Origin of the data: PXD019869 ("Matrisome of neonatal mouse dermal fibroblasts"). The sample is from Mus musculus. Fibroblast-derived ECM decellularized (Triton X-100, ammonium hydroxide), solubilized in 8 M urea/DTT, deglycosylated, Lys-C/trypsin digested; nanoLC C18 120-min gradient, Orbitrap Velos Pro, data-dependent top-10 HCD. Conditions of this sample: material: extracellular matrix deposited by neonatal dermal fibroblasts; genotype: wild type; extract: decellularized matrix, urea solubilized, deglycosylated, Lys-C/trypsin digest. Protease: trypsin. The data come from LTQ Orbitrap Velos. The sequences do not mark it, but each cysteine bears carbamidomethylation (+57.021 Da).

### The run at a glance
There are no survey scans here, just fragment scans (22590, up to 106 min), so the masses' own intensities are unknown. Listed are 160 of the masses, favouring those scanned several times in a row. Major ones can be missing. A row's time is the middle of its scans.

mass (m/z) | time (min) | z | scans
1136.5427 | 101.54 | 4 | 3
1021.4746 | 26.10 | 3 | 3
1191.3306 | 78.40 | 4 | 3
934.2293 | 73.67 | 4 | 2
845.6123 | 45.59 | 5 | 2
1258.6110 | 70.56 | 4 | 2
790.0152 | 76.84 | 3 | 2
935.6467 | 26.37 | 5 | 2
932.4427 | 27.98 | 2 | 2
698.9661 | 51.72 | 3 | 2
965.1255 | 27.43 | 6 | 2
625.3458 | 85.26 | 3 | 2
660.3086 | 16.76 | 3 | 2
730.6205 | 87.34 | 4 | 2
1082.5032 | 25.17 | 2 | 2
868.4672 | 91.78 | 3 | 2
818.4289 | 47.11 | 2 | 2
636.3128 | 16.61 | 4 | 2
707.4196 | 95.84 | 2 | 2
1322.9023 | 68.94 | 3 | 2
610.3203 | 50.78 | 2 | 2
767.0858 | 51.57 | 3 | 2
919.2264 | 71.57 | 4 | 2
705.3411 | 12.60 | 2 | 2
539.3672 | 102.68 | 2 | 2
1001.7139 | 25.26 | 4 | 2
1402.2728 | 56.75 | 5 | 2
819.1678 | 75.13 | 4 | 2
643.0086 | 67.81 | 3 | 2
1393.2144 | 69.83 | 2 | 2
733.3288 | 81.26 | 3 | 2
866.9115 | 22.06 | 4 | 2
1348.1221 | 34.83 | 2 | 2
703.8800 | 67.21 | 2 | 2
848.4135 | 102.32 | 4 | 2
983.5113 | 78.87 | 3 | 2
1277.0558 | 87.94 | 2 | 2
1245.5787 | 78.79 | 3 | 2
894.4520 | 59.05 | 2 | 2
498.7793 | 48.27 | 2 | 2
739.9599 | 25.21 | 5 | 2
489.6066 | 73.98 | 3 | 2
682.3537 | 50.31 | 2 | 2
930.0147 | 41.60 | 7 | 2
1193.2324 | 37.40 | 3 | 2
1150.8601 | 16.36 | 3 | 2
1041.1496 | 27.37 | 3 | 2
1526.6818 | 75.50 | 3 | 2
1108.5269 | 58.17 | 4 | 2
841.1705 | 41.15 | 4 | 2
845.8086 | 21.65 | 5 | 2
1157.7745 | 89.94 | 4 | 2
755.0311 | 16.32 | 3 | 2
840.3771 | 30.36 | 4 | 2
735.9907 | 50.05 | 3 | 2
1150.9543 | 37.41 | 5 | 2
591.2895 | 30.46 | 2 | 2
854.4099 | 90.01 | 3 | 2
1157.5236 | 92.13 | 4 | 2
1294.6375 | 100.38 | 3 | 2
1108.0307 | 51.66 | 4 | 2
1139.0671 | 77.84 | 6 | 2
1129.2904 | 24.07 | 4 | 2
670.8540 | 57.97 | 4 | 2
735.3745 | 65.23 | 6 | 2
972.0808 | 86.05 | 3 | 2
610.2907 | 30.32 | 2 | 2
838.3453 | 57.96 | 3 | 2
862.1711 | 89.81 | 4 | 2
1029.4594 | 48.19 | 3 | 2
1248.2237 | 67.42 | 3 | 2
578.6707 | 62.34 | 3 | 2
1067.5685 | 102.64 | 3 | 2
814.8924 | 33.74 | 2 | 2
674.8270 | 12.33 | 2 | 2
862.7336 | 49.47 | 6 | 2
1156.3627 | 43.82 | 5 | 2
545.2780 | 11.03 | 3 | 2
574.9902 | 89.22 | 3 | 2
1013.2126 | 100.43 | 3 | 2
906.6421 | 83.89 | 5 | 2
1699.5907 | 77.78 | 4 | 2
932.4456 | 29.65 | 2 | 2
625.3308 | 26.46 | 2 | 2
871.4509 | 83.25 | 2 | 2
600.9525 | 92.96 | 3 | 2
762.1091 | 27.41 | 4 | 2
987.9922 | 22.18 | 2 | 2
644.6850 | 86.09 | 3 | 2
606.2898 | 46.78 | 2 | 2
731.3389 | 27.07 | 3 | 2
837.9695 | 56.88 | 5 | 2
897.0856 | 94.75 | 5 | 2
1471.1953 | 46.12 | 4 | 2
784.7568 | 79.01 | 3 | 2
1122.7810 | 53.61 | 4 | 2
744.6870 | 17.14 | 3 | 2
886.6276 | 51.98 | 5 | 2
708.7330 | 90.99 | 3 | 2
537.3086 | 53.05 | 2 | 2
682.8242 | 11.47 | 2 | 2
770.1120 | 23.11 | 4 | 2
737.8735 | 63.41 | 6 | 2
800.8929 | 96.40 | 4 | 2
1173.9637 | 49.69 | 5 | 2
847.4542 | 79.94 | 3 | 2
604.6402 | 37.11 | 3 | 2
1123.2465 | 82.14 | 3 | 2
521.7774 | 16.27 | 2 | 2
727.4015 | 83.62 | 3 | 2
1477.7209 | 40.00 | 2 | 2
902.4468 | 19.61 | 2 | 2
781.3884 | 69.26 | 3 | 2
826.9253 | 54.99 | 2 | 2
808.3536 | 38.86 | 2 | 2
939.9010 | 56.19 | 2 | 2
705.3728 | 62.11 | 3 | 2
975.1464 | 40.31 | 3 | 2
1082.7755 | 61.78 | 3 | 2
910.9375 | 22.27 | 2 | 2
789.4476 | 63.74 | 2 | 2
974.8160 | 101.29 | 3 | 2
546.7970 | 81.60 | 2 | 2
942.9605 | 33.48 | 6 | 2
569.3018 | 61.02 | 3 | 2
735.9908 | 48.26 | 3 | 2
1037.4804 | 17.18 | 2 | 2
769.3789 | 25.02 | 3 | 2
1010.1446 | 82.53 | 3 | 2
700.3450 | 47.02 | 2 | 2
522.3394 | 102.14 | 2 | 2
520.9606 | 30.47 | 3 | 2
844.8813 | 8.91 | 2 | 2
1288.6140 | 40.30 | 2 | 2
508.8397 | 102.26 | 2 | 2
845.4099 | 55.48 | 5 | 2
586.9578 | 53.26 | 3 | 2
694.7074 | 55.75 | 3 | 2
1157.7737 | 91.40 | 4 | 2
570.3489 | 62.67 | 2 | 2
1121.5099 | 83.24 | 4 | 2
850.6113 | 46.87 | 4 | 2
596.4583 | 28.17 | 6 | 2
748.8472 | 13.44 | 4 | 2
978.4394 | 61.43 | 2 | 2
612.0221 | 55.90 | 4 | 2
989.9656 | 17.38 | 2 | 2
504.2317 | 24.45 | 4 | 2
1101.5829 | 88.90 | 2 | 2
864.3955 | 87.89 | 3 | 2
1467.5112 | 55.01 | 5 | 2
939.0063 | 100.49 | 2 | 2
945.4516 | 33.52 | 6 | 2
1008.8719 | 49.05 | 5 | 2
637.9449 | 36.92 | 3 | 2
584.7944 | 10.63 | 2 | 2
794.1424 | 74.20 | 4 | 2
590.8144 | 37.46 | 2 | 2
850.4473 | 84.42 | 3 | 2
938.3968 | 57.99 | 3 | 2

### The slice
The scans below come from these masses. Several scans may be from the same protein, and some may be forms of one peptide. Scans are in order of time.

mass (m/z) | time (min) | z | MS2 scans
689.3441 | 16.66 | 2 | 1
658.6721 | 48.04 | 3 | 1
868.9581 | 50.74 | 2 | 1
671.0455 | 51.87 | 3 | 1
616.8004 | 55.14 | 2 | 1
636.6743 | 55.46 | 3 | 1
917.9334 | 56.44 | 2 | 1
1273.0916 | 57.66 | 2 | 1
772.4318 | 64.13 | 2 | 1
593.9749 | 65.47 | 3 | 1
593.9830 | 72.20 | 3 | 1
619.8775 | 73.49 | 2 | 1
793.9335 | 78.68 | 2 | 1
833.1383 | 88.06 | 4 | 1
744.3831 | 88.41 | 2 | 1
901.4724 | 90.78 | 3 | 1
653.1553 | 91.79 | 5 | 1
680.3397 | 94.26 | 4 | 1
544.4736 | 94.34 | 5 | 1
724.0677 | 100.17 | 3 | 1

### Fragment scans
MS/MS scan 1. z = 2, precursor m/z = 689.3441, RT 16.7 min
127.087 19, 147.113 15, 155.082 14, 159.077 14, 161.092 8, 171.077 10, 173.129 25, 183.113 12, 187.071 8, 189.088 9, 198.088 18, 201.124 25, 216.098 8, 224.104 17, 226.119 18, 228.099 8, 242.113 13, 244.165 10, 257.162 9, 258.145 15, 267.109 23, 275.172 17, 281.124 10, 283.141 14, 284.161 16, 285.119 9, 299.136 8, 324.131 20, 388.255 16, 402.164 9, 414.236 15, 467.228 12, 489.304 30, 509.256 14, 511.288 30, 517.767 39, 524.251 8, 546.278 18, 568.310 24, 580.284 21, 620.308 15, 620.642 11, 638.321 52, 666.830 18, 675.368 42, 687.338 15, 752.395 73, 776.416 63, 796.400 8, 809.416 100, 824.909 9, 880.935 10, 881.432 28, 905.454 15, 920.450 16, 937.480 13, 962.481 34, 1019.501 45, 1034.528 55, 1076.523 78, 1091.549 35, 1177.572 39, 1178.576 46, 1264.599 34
Explained peaks: 147.113: y1 +K; 275.172: y2 +Q; 388.255: y3 +L; 489.304: y4 +T; 675.368: y6 +GE; 776.416: y7 +T; 905.454: y8 +E; 962.481: y9 +G; 1019.501: y10 +G; 1076.523: y11 +G; 1177.572: y12 +T; 1264.599: y13 +S; 201.124: b2 +IS; 257.162: y2-H2O; 258.145: y2-NH3; 580.284: y12-H2O++; 183.113: b2-H2O; 284.161: b3-H2O; 173.129: a2; 198.088: internal-TGG-H2O; 216.098: internal-TGG; 1178.576: y12 isotope
Best candidate: ISTGGGETGETLQK
Estimated confidence: 0.99
Not ruled out: none found
Source protein: Periostin (Postn, Q62009)

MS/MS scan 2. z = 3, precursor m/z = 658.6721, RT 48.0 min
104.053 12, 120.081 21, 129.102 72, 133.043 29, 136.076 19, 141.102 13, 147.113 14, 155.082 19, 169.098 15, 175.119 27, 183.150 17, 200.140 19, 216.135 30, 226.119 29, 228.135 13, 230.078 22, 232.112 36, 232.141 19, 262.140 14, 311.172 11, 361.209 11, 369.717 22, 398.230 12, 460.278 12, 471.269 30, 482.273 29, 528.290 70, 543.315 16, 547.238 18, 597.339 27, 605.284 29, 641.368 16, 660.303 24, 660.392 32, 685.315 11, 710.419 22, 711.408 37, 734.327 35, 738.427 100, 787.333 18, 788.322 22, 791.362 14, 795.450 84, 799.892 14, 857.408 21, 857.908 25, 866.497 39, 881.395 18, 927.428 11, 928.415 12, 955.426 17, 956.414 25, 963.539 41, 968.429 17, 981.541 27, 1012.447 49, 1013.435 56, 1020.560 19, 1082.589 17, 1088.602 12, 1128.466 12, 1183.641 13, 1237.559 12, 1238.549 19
Explained peaks: 147.113: y1 +K; 262.140: y2 +D; 361.209: y3 +V; 460.278: y4 +V; 597.339: y5 +H; 710.419: y6 +I; 981.541: y9 +N(deam)GV; 1082.589: y10 +T; 1183.641: y11 +T; 216.135: b2 +SK; 547.238: b5 +ESD; 791.362: b7 +IM; 129.102: y1-H2O; 482.273: y9-H2O++; 104.053: imm. M
Best candidate: SKESDIMTTN(deam)GVIHVVDK
Estimated confidence: 0.98
Not ruled out: none found
Source protein: Periostin (Postn, Q62009)

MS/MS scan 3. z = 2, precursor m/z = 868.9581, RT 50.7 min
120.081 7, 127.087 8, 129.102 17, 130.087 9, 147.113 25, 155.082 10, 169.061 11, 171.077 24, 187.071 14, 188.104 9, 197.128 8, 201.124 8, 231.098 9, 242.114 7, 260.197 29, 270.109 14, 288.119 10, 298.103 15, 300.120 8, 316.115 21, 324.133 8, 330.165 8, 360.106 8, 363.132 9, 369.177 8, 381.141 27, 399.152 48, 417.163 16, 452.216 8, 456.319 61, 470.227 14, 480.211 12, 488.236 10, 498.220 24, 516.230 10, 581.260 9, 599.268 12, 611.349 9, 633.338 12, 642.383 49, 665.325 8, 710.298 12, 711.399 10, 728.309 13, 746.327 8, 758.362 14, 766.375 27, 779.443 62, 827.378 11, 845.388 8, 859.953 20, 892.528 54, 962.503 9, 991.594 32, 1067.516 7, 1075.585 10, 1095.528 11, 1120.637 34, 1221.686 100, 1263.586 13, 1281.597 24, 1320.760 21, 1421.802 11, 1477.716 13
Explained peaks: 147.113: y1 +K; 260.197: y2 +I; 456.319: y4 +PV; 642.383: y6 +GE; 779.443: y7 +H; 892.528: y8 +I; 991.594: y9 +V; 1120.637: y10 +E; 1221.686: y11 +T; 611.349: y11++; 1320.760: y12 +V; 1421.802: y13 +T; 711.399: y13++; 187.071: b2 +EG; 316.115: b3 +E; 417.163: b4 +T; 516.230: b5 +V; 746.327: b7 +TE; 845.388: b8 +V; 1095.528: b10 +IH; 1281.597: b12 +GE; 1477.716: b14 +PV; 129.102: y1-H2O; 130.087: y1-NH3; 169.061: b2-H2O; 298.103: b3-H2O; 399.152: b4-H2O; 498.220: b5-H2O; 599.268: b6-H2O; 728.309: b7-H2O; 827.378: b8-H2O; 1263.586: b12-H2O; 288.119: a3; 488.236: a5; 859.953: prec-H2O++; 197.128: internal-PV; 201.124: internal-TV; 231.098: internal-ET; 324.133: internal-HGE; 330.165: internal-ETV
Best candidate: EGETVTEVIHGEPVIK
Estimated confidence: 0.99
Not ruled out: none found
Source protein: Periostin (Postn, Q62009)

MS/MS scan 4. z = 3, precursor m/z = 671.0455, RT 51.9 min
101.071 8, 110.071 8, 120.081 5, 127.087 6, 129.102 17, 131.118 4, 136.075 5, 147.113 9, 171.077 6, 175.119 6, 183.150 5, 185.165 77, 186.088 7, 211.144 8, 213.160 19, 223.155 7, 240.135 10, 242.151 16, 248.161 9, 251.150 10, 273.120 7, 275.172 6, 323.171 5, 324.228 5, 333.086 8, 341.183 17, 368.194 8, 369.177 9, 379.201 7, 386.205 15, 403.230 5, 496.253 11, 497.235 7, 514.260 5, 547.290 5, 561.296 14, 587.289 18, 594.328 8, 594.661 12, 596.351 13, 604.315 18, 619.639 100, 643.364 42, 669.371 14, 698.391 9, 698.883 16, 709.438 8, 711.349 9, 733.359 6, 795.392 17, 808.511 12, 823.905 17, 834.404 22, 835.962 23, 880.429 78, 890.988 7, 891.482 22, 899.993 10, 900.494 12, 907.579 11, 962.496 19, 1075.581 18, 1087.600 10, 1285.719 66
Explained peaks: 147.113: y1 +K; 248.161: y2 +T; 379.201: y3 +M; 547.290: y5 +PA; 604.315: y6 +G; 733.359: y7 +E; 834.404: y8 +T; 962.496: y9 +K; 1075.581: y10 +I; 1285.719: y12 +PI; 643.364: y12++; 835.962: y16++; 899.993: y17++ +Q; 213.160: b2 +VI; 129.102: y1-H2O; 587.289: y6-NH3; 698.391: y13-H2O++; 698.883: y13-NH3++; 890.988: y17-H2O++; 891.482: y17-NH3++; 185.165: a2; 183.150: internal-PI-CO; 186.088: internal-QG; 211.144: internal-PI; 242.151: internal-IQ; 273.120: internal-QGS; 324.228: internal-PII; 386.205: internal-IQGS; 101.071: imm. Q; 900.494: y17++ isotope
Best candidate: VIQGSLQPIIKTEGPAMTK
Estimated confidence: 0.99
Not ruled out: none found
Source protein: Periostin (Postn, Q62009)

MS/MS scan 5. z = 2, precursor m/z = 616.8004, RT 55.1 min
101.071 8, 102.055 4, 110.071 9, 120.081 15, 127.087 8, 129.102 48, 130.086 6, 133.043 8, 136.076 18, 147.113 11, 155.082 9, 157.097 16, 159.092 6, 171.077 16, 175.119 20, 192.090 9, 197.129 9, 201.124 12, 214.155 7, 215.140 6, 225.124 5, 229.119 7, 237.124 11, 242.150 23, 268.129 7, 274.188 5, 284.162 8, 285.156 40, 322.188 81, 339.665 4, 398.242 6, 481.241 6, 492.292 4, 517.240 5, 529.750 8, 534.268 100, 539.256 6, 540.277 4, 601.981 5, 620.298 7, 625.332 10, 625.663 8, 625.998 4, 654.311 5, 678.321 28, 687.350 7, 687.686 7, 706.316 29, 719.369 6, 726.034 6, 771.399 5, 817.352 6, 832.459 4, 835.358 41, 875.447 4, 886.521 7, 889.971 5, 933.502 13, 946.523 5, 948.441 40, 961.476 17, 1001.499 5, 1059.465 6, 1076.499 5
Explained peaks: 175.119: y1 +R; 322.188: y2 +F; 534.268: y4 +PD; 706.316: y6 +GD; 835.358: y7 +E; 948.441: y8 +I; 1076.499: y9 +Q; 157.097: b1 +(carb)-I; 285.156: b2 +Q; 398.242: b3 +I; 517.240: y4-NH3; 817.352: y7-H2O; 529.750: y9-H2O++; 268.129: b2-NH3; 129.102: a1; 214.155: internal-QI-CO; 242.150: internal-QI; 101.071: imm. Q; 102.055: imm. E; 120.081: imm. F
Best candidate: (carb)-IQIEGDPDFR
Estimated confidence: 0.90
Not ruled out: none found
Source protein: Periostin (Postn, Q62009)

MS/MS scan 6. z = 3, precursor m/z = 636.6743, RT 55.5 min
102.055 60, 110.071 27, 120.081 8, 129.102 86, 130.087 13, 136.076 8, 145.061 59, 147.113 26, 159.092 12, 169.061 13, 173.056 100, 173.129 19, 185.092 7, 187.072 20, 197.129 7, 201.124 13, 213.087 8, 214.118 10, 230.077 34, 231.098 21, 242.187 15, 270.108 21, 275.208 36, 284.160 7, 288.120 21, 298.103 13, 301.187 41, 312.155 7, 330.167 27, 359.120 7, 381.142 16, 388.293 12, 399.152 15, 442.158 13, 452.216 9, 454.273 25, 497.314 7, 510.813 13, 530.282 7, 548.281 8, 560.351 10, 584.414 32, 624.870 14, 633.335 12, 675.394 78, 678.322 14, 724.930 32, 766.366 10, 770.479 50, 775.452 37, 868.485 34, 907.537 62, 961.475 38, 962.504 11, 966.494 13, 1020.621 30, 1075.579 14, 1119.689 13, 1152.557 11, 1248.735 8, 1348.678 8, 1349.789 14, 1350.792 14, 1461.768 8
Explained peaks: 147.113: y1 +K; 275.208: y2 +K; 388.293: y3 +I; 584.414: y5 +PV; 770.479: y7 +GE; 907.537: y8 +H; 454.273: y8++; 1020.621: y9 +I; 510.813: y9++; 1119.689: y10 +V; 560.351: y10++; 1248.735: y11 +E; 624.870: y11++; 1349.789: y12 +T; 675.394: y12++; 724.930: y13++ +V; 775.452: y14++ +T; 868.485: y16++ +GE; 173.056: b1 +(carb)-E; 230.077: b2 +G; 359.120: b3 +E; 129.102: y1-H2O; 130.087: y1-NH3; 442.158: b4-H2O; 145.061: a1; 169.061: internal-GE-H2O; 173.129: internal-TV-CO; 187.072: internal-GE; 197.129: internal-PV; 201.124: internal-TV; 213.087: internal-ET-H2O; 231.098: internal-ET; 242.187: internal-IK; 270.108: internal-GET-H2O; 288.120: internal-GET; 312.155: internal-ETV-H2O; 330.167: internal-ETV; 102.055: imm. E; 110.071: imm. H; 1350.792: y12 isotope
Best candidate: (carb)-EGETVTEVIHGEPVIKK
Estimated confidence: 0.85
Not ruled out: none found
Source protein: Periostin (Postn, Q62009)

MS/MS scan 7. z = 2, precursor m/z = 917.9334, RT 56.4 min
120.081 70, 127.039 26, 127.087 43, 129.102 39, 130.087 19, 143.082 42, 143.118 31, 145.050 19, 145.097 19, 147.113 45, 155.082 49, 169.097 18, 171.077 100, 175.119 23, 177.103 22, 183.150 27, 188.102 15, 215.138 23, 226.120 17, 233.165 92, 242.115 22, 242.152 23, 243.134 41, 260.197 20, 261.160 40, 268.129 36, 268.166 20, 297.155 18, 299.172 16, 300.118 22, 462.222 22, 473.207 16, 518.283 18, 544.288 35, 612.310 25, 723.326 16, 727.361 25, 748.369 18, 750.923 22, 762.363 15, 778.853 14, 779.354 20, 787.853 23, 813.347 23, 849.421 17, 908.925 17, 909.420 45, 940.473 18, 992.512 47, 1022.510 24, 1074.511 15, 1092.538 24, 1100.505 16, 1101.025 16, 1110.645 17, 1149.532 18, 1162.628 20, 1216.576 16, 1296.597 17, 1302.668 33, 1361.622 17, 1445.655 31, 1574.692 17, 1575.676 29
Explained peaks: 147.113: y1 +K; 260.197: y2 +I; 518.283: y4 +EE; 762.363: y6 +ED; 909.420: y7 +F; 1022.510: y8 +L; 1216.576: y10 +GH; 1445.655: y13 +GGD; 723.326: y13++; 1574.692: y14 +E; 787.853: y14++; 261.160: b2 +FI; 813.347: b8; 1575.676: b14; 129.102: y1-H2O; 130.087: y1-NH3; 778.853: y14-H2O++; 233.165: a2; 908.925: prec-H2O++; 120.081: imm. F; 779.354: y14-H2O++ isotope
Best candidate: FIEGGDGHLFEDEEIK
Estimated confidence: 0.99
Not ruled out: none found
Source protein: Periostin (Postn, Q62009)

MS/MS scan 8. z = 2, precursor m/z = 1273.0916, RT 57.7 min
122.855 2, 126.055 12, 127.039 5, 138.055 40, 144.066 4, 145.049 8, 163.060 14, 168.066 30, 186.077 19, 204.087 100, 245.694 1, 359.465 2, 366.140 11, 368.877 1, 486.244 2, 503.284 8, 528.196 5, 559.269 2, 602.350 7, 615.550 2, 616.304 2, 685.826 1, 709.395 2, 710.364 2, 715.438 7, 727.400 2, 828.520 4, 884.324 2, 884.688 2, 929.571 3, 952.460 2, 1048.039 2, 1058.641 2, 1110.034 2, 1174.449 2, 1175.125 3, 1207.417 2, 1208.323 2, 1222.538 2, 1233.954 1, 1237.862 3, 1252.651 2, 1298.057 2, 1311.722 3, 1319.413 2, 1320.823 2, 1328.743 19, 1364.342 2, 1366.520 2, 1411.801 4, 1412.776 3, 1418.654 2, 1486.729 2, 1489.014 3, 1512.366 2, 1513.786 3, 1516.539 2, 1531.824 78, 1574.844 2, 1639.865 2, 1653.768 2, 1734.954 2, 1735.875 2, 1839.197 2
Explained peaks: 503.284: y4; 602.350: y5 +V; 715.438: y6 +L; 828.520: y7 +L; 929.571: y8 +T; 727.400: b7; 709.395: b7-H2O; 138.055: HexNAc fragment; 144.066: HexNAc fragment; 168.066: HexNAc-2H2O; 186.077: HexNAc-H2O; 204.087: HexNAc; 366.140: HexHexNAc; 528.196: Hex2HexNAc; 1328.743: Y0; 1531.824: Y1
Best candidate: GVN(HexNAc2Hex5)ETLLVNELK
Estimated confidence: 0.90
Not ruled out: none found
Source protein: Periostin (Postn, Q62009)

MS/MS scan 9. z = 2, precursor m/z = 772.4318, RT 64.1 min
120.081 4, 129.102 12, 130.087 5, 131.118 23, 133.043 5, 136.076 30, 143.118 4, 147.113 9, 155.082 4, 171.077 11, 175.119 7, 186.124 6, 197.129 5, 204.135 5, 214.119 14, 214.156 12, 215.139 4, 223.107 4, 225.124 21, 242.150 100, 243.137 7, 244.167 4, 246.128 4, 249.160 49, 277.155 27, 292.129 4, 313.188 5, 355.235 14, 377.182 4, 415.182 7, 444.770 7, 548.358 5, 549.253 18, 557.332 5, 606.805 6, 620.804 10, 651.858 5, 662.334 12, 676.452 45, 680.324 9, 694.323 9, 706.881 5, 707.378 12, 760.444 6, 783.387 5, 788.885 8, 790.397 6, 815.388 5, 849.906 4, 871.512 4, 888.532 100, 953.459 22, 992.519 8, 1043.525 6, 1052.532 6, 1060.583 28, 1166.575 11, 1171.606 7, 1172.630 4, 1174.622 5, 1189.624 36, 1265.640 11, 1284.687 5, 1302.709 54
Explained peaks: 147.113: y1 +K; 676.452: y5; 888.532: y7 +PD; 444.770: y7++; 1060.583: y9 +GD; 1189.624: y10 +E; 1302.709: y11 +I; 651.858: y11++; 242.150: b2 +IQ; 355.235: b3 +I; 129.102: y1-H2O; 130.087: y1-NH3; 871.512: y7-NH3; 1171.606: y10-H2O; 1284.687: y11-H2O; 706.881: y12-H2O++; 707.378: y12-NH3++; 225.124: b2-NH3; 214.156: a2; 415.182: internal-IEGD; 120.081: imm. F
Best candidate: IQIEGDPDFRLIK
Estimated confidence: 0.99
Not ruled out: none found
Source protein: Periostin (Postn, Q62009)

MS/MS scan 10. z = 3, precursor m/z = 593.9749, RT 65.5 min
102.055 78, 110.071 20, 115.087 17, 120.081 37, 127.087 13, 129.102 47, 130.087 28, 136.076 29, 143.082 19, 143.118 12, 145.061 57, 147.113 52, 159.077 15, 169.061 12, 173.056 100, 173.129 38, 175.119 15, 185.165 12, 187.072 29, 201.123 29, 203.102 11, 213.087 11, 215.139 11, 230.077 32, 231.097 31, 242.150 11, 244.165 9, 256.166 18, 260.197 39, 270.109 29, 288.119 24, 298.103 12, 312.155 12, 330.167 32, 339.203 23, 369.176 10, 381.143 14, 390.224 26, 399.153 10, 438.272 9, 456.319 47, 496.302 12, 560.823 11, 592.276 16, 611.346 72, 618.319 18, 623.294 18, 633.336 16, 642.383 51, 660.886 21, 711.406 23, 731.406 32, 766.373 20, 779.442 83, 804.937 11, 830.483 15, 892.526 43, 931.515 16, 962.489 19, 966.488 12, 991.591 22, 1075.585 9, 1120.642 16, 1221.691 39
Compared with scan 3, this peptide measures about 43.00 Da heavier. The peaks in common include that scan's y6, y7, y8, y9, y10, y11, y11++ and y13++. Moved by the same mass: that scan's b2 to 230.077.
Explained peaks: 147.113: y1 +K; 260.197: y2 +I; 456.319: y4 +PV; 642.383: y6 +GE; 779.442: y7 +H; 390.224: y7++; 892.526: y8 +I; 991.591: y9 +V; 496.302: y9++; 1120.642: y10 +E; 560.823: y10++; 1221.691: y11 +T; 611.346: y11++; 660.886: y12++ +V; 711.406: y13++ +T; 173.056: b1 +(carb)-E; 230.077: b2 +G; 129.102: y1-H2O; 130.087: y1-NH3; 145.061: a1; 159.077: internal-GE-CO; 169.061: internal-GE-H2O; 173.129: internal-TV-CO; 187.072: internal-GE; 201.123: internal-TV; 203.102: internal-ET-CO; 213.087: internal-ET-H2O; 231.097: internal-ET; 270.109: internal-GET-H2O; 288.119: internal-GET; 312.155: internal-ETV-H2O; 330.167: internal-ETV; 102.055: imm. E; 110.071: imm. H
Best candidate: (carb)-EGETVTEVIHGEPVIK
Estimated confidence: 0.75
Not ruled out: none found
Source protein: Periostin (Postn, Q62009), if the peptide is right

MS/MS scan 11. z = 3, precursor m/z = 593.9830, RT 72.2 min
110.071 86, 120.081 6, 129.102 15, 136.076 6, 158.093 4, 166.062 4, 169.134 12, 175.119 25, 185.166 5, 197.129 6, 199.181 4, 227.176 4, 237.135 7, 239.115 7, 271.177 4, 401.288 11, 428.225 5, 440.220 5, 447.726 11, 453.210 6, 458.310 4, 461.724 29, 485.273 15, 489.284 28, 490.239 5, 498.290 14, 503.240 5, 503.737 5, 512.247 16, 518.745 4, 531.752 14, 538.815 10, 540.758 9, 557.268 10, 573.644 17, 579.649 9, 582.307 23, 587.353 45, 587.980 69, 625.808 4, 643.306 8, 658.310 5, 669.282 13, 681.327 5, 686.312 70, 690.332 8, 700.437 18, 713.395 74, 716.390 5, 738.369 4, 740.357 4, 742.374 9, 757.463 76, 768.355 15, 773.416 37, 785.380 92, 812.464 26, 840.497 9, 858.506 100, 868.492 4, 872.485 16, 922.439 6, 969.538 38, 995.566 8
Explained peaks: 175.119: y1 +R; 401.288: y3 +LL; 587.353: y5 +GE; 700.437: y6 +L; 757.463: y7 +G; 858.506: y8 +T; 995.566: y9 +H; 498.290: y9++; 428.225: b3 +(carb)-LRD; 557.268: b4 +E; 686.312: b5 +E; 785.380: b6 +V; 922.439: b7 +H; 461.724: b7++; 512.247: b8++ +T; 540.758: b9++ +G; 625.808: b11++ +LG; 690.332: b12++ +E; 158.093: y1-NH3; 271.177: y2-NH3; 840.497: y8-H2O; 489.284: y9-H2O++; 538.815: y10-H2O++; 669.282: b5-NH3; 768.355: b6-NH3; 453.210: b7-NH3++; 503.240: b8-H2O++; 503.737: b8-NH3++; 531.752: b9-H2O++; 681.327: b12-H2O++; 129.102: a1; 587.980: prec-H2O+++; 199.181: internal-LL-CO; 227.176: internal-LL; 237.135: internal-VH; 239.115: internal-HT; 110.071: imm. H
Best candidate: (carb)-LRDEEVHTGLGELLR
Estimated confidence: 0.85
Not ruled out: none found
Source protein: Serpin H1 (Serpinh1, P19324)

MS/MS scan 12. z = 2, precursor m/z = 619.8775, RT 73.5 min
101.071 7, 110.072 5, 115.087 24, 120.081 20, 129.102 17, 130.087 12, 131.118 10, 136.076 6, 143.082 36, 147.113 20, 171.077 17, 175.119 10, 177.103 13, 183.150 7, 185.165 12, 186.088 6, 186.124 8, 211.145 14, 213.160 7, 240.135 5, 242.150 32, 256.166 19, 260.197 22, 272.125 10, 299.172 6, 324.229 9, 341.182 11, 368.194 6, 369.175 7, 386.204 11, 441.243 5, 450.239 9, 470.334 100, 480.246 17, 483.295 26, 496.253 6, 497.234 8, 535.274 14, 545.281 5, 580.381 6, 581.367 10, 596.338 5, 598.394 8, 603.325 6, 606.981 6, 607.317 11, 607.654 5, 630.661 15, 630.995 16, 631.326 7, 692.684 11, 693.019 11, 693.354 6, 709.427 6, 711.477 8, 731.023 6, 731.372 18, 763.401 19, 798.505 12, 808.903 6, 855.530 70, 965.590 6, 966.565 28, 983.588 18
Explained peaks: 147.113: y1 +K; 260.197: y2 +I; 470.334: y4 +PI; 598.394: y5 +Q; 711.477: y6 +L; 798.505: y7 +S; 855.530: y8 +G; 983.588: y9 +Q; 143.082: b1 +(carb)-V; 256.166: b2 +I; 441.243: b4 +QG; 129.102: y1-H2O; 130.087: y1-NH3; 581.367: y5-NH3; 966.565: y9-NH3; 483.295: y9-H2O++; 115.087: a1; 183.150: internal-PI-CO; 186.088: internal-QG; 211.145: internal-PI; 242.150: internal-IQ; 299.172: internal-IQG; 324.229: internal-PII; 386.204: internal-IQGS; 101.071: imm. Q
Best candidate: (carb)-VIQGSLQPIIK
Estimated confidence: 0.85
Not ruled out: none found
Source protein: Periostin (Postn, Q62009)

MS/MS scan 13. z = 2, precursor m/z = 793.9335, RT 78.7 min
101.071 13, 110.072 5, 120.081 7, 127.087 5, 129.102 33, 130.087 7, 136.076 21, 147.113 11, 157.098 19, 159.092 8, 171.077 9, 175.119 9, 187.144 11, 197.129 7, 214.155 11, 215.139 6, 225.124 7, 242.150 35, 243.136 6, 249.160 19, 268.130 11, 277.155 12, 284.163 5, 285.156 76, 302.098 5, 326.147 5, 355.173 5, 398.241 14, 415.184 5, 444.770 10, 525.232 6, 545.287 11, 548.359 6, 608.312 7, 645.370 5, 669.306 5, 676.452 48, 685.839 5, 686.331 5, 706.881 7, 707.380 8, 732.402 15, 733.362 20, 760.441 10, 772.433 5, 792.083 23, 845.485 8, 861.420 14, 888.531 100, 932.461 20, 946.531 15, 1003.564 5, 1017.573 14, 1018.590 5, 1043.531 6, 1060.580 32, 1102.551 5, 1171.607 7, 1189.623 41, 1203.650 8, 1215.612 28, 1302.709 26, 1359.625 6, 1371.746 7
Compared with scan 9, this peptide measures about 43.00 Da heavier. Recurring here: that scan's y1, y5, y7, y7++, y9, y10 and y11. Shifted by that mass: that scan's b2 to 285.156, b3 to 398.241.
Explained peaks: 147.113: y1 +K; 676.452: y5; 888.531: y7 +PD; 444.770: y7++; 1003.564: y8 +D; 1060.580: y9 +G; 1189.623: y10 +E; 1302.709: y11 +I; 157.098: b1 +(carb)-I; 285.156: b2 +Q; 398.241: b3 +I; 130.087: y1-NH3; 1171.607: y10-H2O; 706.881: y12-H2O++; 707.380: y12-NH3++; 268.130: b2-NH3; 129.102: a1; 214.155: internal-QI-CO; 215.139: internal-IE-CO; 225.124: internal-IE-H2O; 242.150: internal-QI; 243.136: internal-IE; 302.098: internal-EGD; 415.184: internal-IEGD; 101.071: imm. Q; 120.081: imm. F
Best candidate: (carb)-IQIEGDPDFRLIK
Estimated confidence: 0.85
Not ruled out: none found
Source protein: Periostin (Postn, Q62009)

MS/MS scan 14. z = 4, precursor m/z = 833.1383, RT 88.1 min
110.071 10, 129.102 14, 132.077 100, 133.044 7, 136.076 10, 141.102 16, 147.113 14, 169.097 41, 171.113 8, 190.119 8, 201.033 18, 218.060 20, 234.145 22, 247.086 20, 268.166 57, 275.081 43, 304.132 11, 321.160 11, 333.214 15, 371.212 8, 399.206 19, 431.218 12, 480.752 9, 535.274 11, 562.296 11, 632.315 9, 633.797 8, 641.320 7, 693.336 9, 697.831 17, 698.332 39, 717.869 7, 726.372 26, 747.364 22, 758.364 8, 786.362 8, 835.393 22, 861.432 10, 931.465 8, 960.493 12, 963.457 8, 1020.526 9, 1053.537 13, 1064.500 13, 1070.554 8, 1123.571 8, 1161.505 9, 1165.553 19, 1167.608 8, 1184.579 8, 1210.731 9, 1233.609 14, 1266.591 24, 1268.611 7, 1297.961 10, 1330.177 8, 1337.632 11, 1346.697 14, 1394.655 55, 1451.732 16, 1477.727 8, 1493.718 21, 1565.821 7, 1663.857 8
Explained peaks: -
Best candidate: no peptide assigned

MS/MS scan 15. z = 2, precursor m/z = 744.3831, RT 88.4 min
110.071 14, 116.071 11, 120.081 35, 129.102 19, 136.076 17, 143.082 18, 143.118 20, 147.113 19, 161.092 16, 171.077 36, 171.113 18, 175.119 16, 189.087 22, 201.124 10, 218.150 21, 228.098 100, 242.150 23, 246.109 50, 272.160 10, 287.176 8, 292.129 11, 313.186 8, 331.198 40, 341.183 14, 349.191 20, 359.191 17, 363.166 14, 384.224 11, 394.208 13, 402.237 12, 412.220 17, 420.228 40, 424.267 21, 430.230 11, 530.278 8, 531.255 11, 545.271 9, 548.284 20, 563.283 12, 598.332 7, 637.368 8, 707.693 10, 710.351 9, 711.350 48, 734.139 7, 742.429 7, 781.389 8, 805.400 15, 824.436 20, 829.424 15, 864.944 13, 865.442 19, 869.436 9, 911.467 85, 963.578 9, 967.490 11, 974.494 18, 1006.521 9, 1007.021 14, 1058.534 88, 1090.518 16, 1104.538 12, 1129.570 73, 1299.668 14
Explained peaks: 147.113: y1 +K; 218.150: y2 +A; 349.191: y3 +M; 420.228: y4 +A; 548.284: y5 +Q; 711.350: y6 +Y; 824.436: y7 +L; 911.467: y8 +S; 1058.534: y9 +F; 1129.570: y10 +A; 1299.668: y12 +GL; 189.087: b2 +ST; 246.109: b3 +G; 359.191: b4 +L; 430.230: b5 +A; 129.102: y1-H2O; 201.124: y2-NH3; 531.255: y5-NH3; 171.077: b2-H2O; 228.098: b3-H2O; 341.183: b4-H2O; 412.220: b5-H2O; 161.092: a2; 331.198: a4; 402.237: a5; 143.118: internal-GL-CO; 171.113: internal-GL; 242.150: internal-GLA; 272.160: internal-TGL; 292.129: internal-YQ; 363.166: internal-YQA; 120.081: imm. F; 136.076: imm. Y
Best candidate: STGLAFSLYQAMAK
Estimated confidence: 0.99
Not ruled out: none found
Source protein: Serpin H1 (Serpinh1, P19324)

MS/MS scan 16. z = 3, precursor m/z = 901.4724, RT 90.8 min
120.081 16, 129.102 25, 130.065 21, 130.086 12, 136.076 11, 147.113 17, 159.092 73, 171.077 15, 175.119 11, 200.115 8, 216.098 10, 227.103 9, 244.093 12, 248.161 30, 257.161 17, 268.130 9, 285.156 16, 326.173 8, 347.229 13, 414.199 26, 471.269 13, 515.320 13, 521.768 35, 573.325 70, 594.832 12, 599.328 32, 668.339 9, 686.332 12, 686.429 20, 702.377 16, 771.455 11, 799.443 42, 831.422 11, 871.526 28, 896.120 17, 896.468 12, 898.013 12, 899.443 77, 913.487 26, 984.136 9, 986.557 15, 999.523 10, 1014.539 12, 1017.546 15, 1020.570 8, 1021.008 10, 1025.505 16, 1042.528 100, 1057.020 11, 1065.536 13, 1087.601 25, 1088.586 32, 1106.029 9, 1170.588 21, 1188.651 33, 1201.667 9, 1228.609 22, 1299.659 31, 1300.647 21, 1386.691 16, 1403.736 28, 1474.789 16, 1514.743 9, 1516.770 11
Explained peaks: 147.113: y1 +K; 248.161: y2 +T; 347.229: y3 +V; 573.325: y5 +PE; 871.526: y8 +GKL; 986.557: y9 +D; 1087.601: y10 +T; 1188.651: y11 +T; 594.832: y11++; 1403.736: y13 +SQ; 702.377: y13++; 1474.789: y14 +A; 200.115: b1 +(carb)-R; 471.269: b4 +SAL; 599.328: b5 +Q; 799.443: b7 +SI; 913.487: b8 +N; 1042.528: b9 +E; 521.768: b9++; 1228.609: b10 +W; 1299.659: b11 +A; 1386.691: b12 +S; 1514.743: b13 +Q; 1065.536: b19++; 129.102: y1-H2O; 130.086: y1-NH3; 896.468: b8-NH3; 1025.505: b9-NH3; 1057.020: b19-NH3++; 1014.539: a9; 216.098: internal-QS; 227.103: internal-PE; 244.093: internal-NE; 326.173: internal-PEV; 159.092: imm. W
Best candidate: (carb)-RSALQSINEWASQTTDGKLPEVTK
Estimated confidence: 0.80
Not ruled out: none found
Source protein: Serpin H1 (Serpinh1, P19324), if the peptide is right

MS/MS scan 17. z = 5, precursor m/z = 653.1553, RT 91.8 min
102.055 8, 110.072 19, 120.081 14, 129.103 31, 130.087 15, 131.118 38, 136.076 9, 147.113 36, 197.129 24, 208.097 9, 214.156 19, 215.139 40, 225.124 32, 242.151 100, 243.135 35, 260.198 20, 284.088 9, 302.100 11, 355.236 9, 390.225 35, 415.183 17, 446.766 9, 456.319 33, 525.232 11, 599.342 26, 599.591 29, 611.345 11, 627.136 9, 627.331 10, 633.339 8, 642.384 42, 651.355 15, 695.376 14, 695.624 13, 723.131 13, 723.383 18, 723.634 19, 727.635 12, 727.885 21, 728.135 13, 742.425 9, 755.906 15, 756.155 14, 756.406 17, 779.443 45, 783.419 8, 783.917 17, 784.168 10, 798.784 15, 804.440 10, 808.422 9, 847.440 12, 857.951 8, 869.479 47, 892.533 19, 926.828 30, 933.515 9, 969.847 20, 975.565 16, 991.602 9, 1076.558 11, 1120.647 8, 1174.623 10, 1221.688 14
Against scan 3, this peptide measures about 1524.84 Da heavier. Recurring here: that scan's y4, y6, y7, y8, y9, y10, y11 and y11++.
Explained peaks: 147.113: y1 +K; 260.198: y2 +I; 456.319: y4 +PV; 642.384: y6 +GE; 779.443: y7 +H; 390.225: y7++; 892.533: y8 +I; 446.766: y8++; 991.602: y9 +V; 1120.647: y10 +E; 1221.688: y11 +T; 611.345: y11++; 804.440: y15++; 798.784: y21+++; 869.479: y23+++ +PD; 926.828: y25+++ +GD; 969.847: y26+++ +E; 242.151: b2 +IQ; 355.236: b3 +I; 129.103: y1-H2O; 130.087: y1-NH3; 225.124: b2-NH3; 214.156: a2; 197.129: internal-PV; 215.139: internal-IE-CO; 243.135: internal-IE; 284.088: internal-EGD-H2O; 302.100: internal-EGD; 415.183: internal-IEGD; 742.425: internal-PDFRLI; 102.055: imm. E; 110.072: imm. H; 120.081: imm. F
Best candidate: IQIEGDPDFRLIKEGETVTEVIHGEPVIK
Estimated confidence: 0.99
Not ruled out: none found
Source protein: Periostin (Postn, Q62009)

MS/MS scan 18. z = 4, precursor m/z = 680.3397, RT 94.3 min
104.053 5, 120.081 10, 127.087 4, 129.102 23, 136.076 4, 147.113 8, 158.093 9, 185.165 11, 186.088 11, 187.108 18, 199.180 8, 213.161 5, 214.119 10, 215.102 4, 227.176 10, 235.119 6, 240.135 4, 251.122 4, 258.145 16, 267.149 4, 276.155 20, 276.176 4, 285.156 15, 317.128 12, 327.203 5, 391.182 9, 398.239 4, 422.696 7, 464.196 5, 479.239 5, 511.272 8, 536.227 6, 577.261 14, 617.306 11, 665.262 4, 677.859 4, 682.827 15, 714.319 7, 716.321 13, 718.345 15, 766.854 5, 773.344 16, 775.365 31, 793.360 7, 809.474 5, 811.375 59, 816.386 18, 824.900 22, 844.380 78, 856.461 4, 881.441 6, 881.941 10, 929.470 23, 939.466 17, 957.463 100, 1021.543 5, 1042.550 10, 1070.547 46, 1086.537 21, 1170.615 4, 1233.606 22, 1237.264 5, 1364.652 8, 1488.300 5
Explained peaks: 147.113: y1 +K; 276.155: y2 +E; 391.182: y3 +D; 577.261: y4 +W; 714.319: y5 +H; 811.375: y6 +P; 939.466: y7 +K; 1086.537: y8 +F; 1233.606: y9 +F; 617.306: y9++; 1364.652: y10 +M; 682.827: y10++; 718.345: y11++ +A; 775.365: y12++ +N; 824.900: y13++ +V; 881.441: y14++ +L; 215.102: b2 +DV; 716.321: b6; 773.344: b7 +G; 844.380: b8 +A; 422.696: b8++; 957.463: b9 +L; 479.239: b9++; 1070.547: b10 +L; 129.102: y1-H2O; 258.145: y2-H2O; 793.360: y6-H2O; 766.854: y12-NH3++; 816.386: y13-NH3++; 929.470: y15-NH3++; 187.108: a2; 1042.550: a10; 158.093: internal-NA-CO; 185.165: internal-LV-CO; 186.088: internal-NA; 199.180: internal-LL-CO; 213.161: internal-LV; 214.119: internal-VN; 227.176: internal-LL; 235.119: internal-PH; 285.156: internal-VNA; 317.128: internal-NAM; 327.203: internal-LVN; 398.239: internal-LVNA; 464.196: internal-NAMF; 536.227: internal-PHWD; 104.053: imm. M; 120.081: imm. F; 881.941: y14++ isotope
Best candidate: DVERTDGALLVNAMFFKPHWDEK
Estimated confidence: 0.99
Not ruled out: none found
Source protein: Serpin H1 (Serpinh1, P19324)

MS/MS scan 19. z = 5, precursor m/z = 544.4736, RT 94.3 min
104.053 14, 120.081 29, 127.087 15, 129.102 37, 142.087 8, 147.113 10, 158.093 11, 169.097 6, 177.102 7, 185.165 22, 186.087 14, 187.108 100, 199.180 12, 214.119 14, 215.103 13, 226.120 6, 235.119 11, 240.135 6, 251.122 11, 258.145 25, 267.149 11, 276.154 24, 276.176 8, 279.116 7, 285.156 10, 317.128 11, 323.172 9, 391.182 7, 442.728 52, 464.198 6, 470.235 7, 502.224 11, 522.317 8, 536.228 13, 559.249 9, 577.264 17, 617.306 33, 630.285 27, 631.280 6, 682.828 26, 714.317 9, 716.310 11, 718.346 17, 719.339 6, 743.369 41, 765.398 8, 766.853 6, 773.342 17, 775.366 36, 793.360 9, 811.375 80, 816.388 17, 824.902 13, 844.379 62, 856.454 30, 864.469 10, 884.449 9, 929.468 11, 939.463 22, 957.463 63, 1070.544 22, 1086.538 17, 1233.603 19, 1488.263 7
The same neutral mass as scan 18, in a different charge state and at about the same time. Shared peaks include that scan's y7, y8, y9, y9++, y10++, y11++, y12++ and y13++.
Explained peaks: 147.113: y1 +K; 276.154: y2 +E; 391.182: y3 +D; 577.264: y4 +W; 714.317: y5 +H; 811.375: y6 +P; 939.463: y7 +K; 470.235: y7++; 1086.538: y8 +F; 1233.603: y9 +F; 617.306: y9++; 682.828: y10++ +M; 718.346: y11++ +A; 775.366: y12++ +N; 824.902: y13++ +V; 215.103: b2 +DV; 716.310: b6; 773.342: b7 +G; 844.379: b8 +A; 957.463: b9 +L; 1070.544: b10 +L; 743.369: b14++; 129.102: y1-H2O; 258.145: y2-H2O; 559.249: y4-H2O; 793.360: y6-H2O; 766.853: y12-NH3++; 816.388: y13-NH3++; 929.468: y15-NH3++; 187.108: a2; 158.093: internal-NA-CO; 186.087: internal-NA; 214.119: internal-VN; 235.119: internal-PH; 251.122: internal-MF-CO; 279.116: internal-MF; 285.156: internal-VNA; 317.128: internal-NAM; 464.198: internal-NAMF; 502.224: internal-ERTD; 536.228: internal-PHWD; 104.053: imm. M; 120.081: imm. F
Best candidate: DVERTDGALLVNAMFFKPHWDEK
Estimated confidence: 0.99
Not ruled out: none found
Source protein: Serpin H1 (Serpinh1, P19324)

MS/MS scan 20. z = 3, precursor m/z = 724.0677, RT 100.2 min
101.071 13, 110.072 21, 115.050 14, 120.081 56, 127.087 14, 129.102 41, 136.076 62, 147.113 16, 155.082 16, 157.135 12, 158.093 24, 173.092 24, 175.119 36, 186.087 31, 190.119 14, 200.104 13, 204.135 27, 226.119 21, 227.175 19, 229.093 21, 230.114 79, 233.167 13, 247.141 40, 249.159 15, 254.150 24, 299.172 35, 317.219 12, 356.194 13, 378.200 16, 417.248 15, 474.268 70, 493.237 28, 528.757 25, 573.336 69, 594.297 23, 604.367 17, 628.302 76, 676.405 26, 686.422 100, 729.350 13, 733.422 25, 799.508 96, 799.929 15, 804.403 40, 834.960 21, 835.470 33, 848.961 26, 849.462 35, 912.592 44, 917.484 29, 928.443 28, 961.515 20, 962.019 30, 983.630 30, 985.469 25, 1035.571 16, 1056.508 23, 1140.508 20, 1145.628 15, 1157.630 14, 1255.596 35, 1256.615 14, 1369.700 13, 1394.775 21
Explained peaks: -
Best candidate: no reliable match

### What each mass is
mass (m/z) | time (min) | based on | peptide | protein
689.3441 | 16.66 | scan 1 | ISTGGGETGETLQK | Postn
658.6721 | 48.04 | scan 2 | SKESDIMTTN(deam)GVIHVVDK | Postn
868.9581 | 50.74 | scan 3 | EGETVTEVIHGEPVIK | Postn
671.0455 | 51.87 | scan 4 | VIQGSLQPIIKTEGPAMTK | Postn
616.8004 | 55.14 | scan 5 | (carb)-IQIEGDPDFR | Postn
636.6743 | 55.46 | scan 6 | (carb)-EGETVTEVIHGEPVIKK | Postn
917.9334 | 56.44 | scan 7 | FIEGGDGHLFEDEEIK | Postn
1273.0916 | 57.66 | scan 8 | GVN(HexNAc2Hex5)ETLLVNELK | Postn
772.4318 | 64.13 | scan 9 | IQIEGDPDFRLIK | Postn
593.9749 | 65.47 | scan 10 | (carb)-EGETVTEVIHGEPVIK (uncertain) | Postn, if the peptide is right
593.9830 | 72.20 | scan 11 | (carb)-LRDEEVHTGLGELLR | Serpinh1
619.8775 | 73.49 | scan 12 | (carb)-VIQGSLQPIIK | Postn
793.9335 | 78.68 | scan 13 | (carb)-IQIEGDPDFRLIK | Postn
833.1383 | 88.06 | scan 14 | unknown | -
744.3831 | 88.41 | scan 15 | STGLAFSLYQAMAK | Serpinh1
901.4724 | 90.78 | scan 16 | (carb)-RSALQSINEWASQTTDGKLPEVTK (uncertain) | Serpinh1, if the peptide is right
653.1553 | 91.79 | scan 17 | IQIEGDPDFRLIKEGETVTEVIHGEPVIK | Postn
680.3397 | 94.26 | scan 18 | DVERTDGALLVNAMFFKPHWDEK | Serpinh1
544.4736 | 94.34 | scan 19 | DVERTDGALLVNAMFFKPHWDEK | Serpinh1
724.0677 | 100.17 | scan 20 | unknown | -

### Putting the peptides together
- Scans 1, 2, 3, 4, 5, 6, 7, 8, 9, 12, 13 and 17: 11 peptides of Periostin (Postn, Q62009). These scans cover residues 599-628, 686-734, 767-780 and 792-807 of its 838 residues. Scan 10 may belong here too.
- Scans 11, 15, 18 and 19: 3 peptides of Serpin H1 (Serpinh1, P19324). These scans cover residues 46-59, 101-115 and 190-212 of its 417 residues. Scan 16 may belong here too.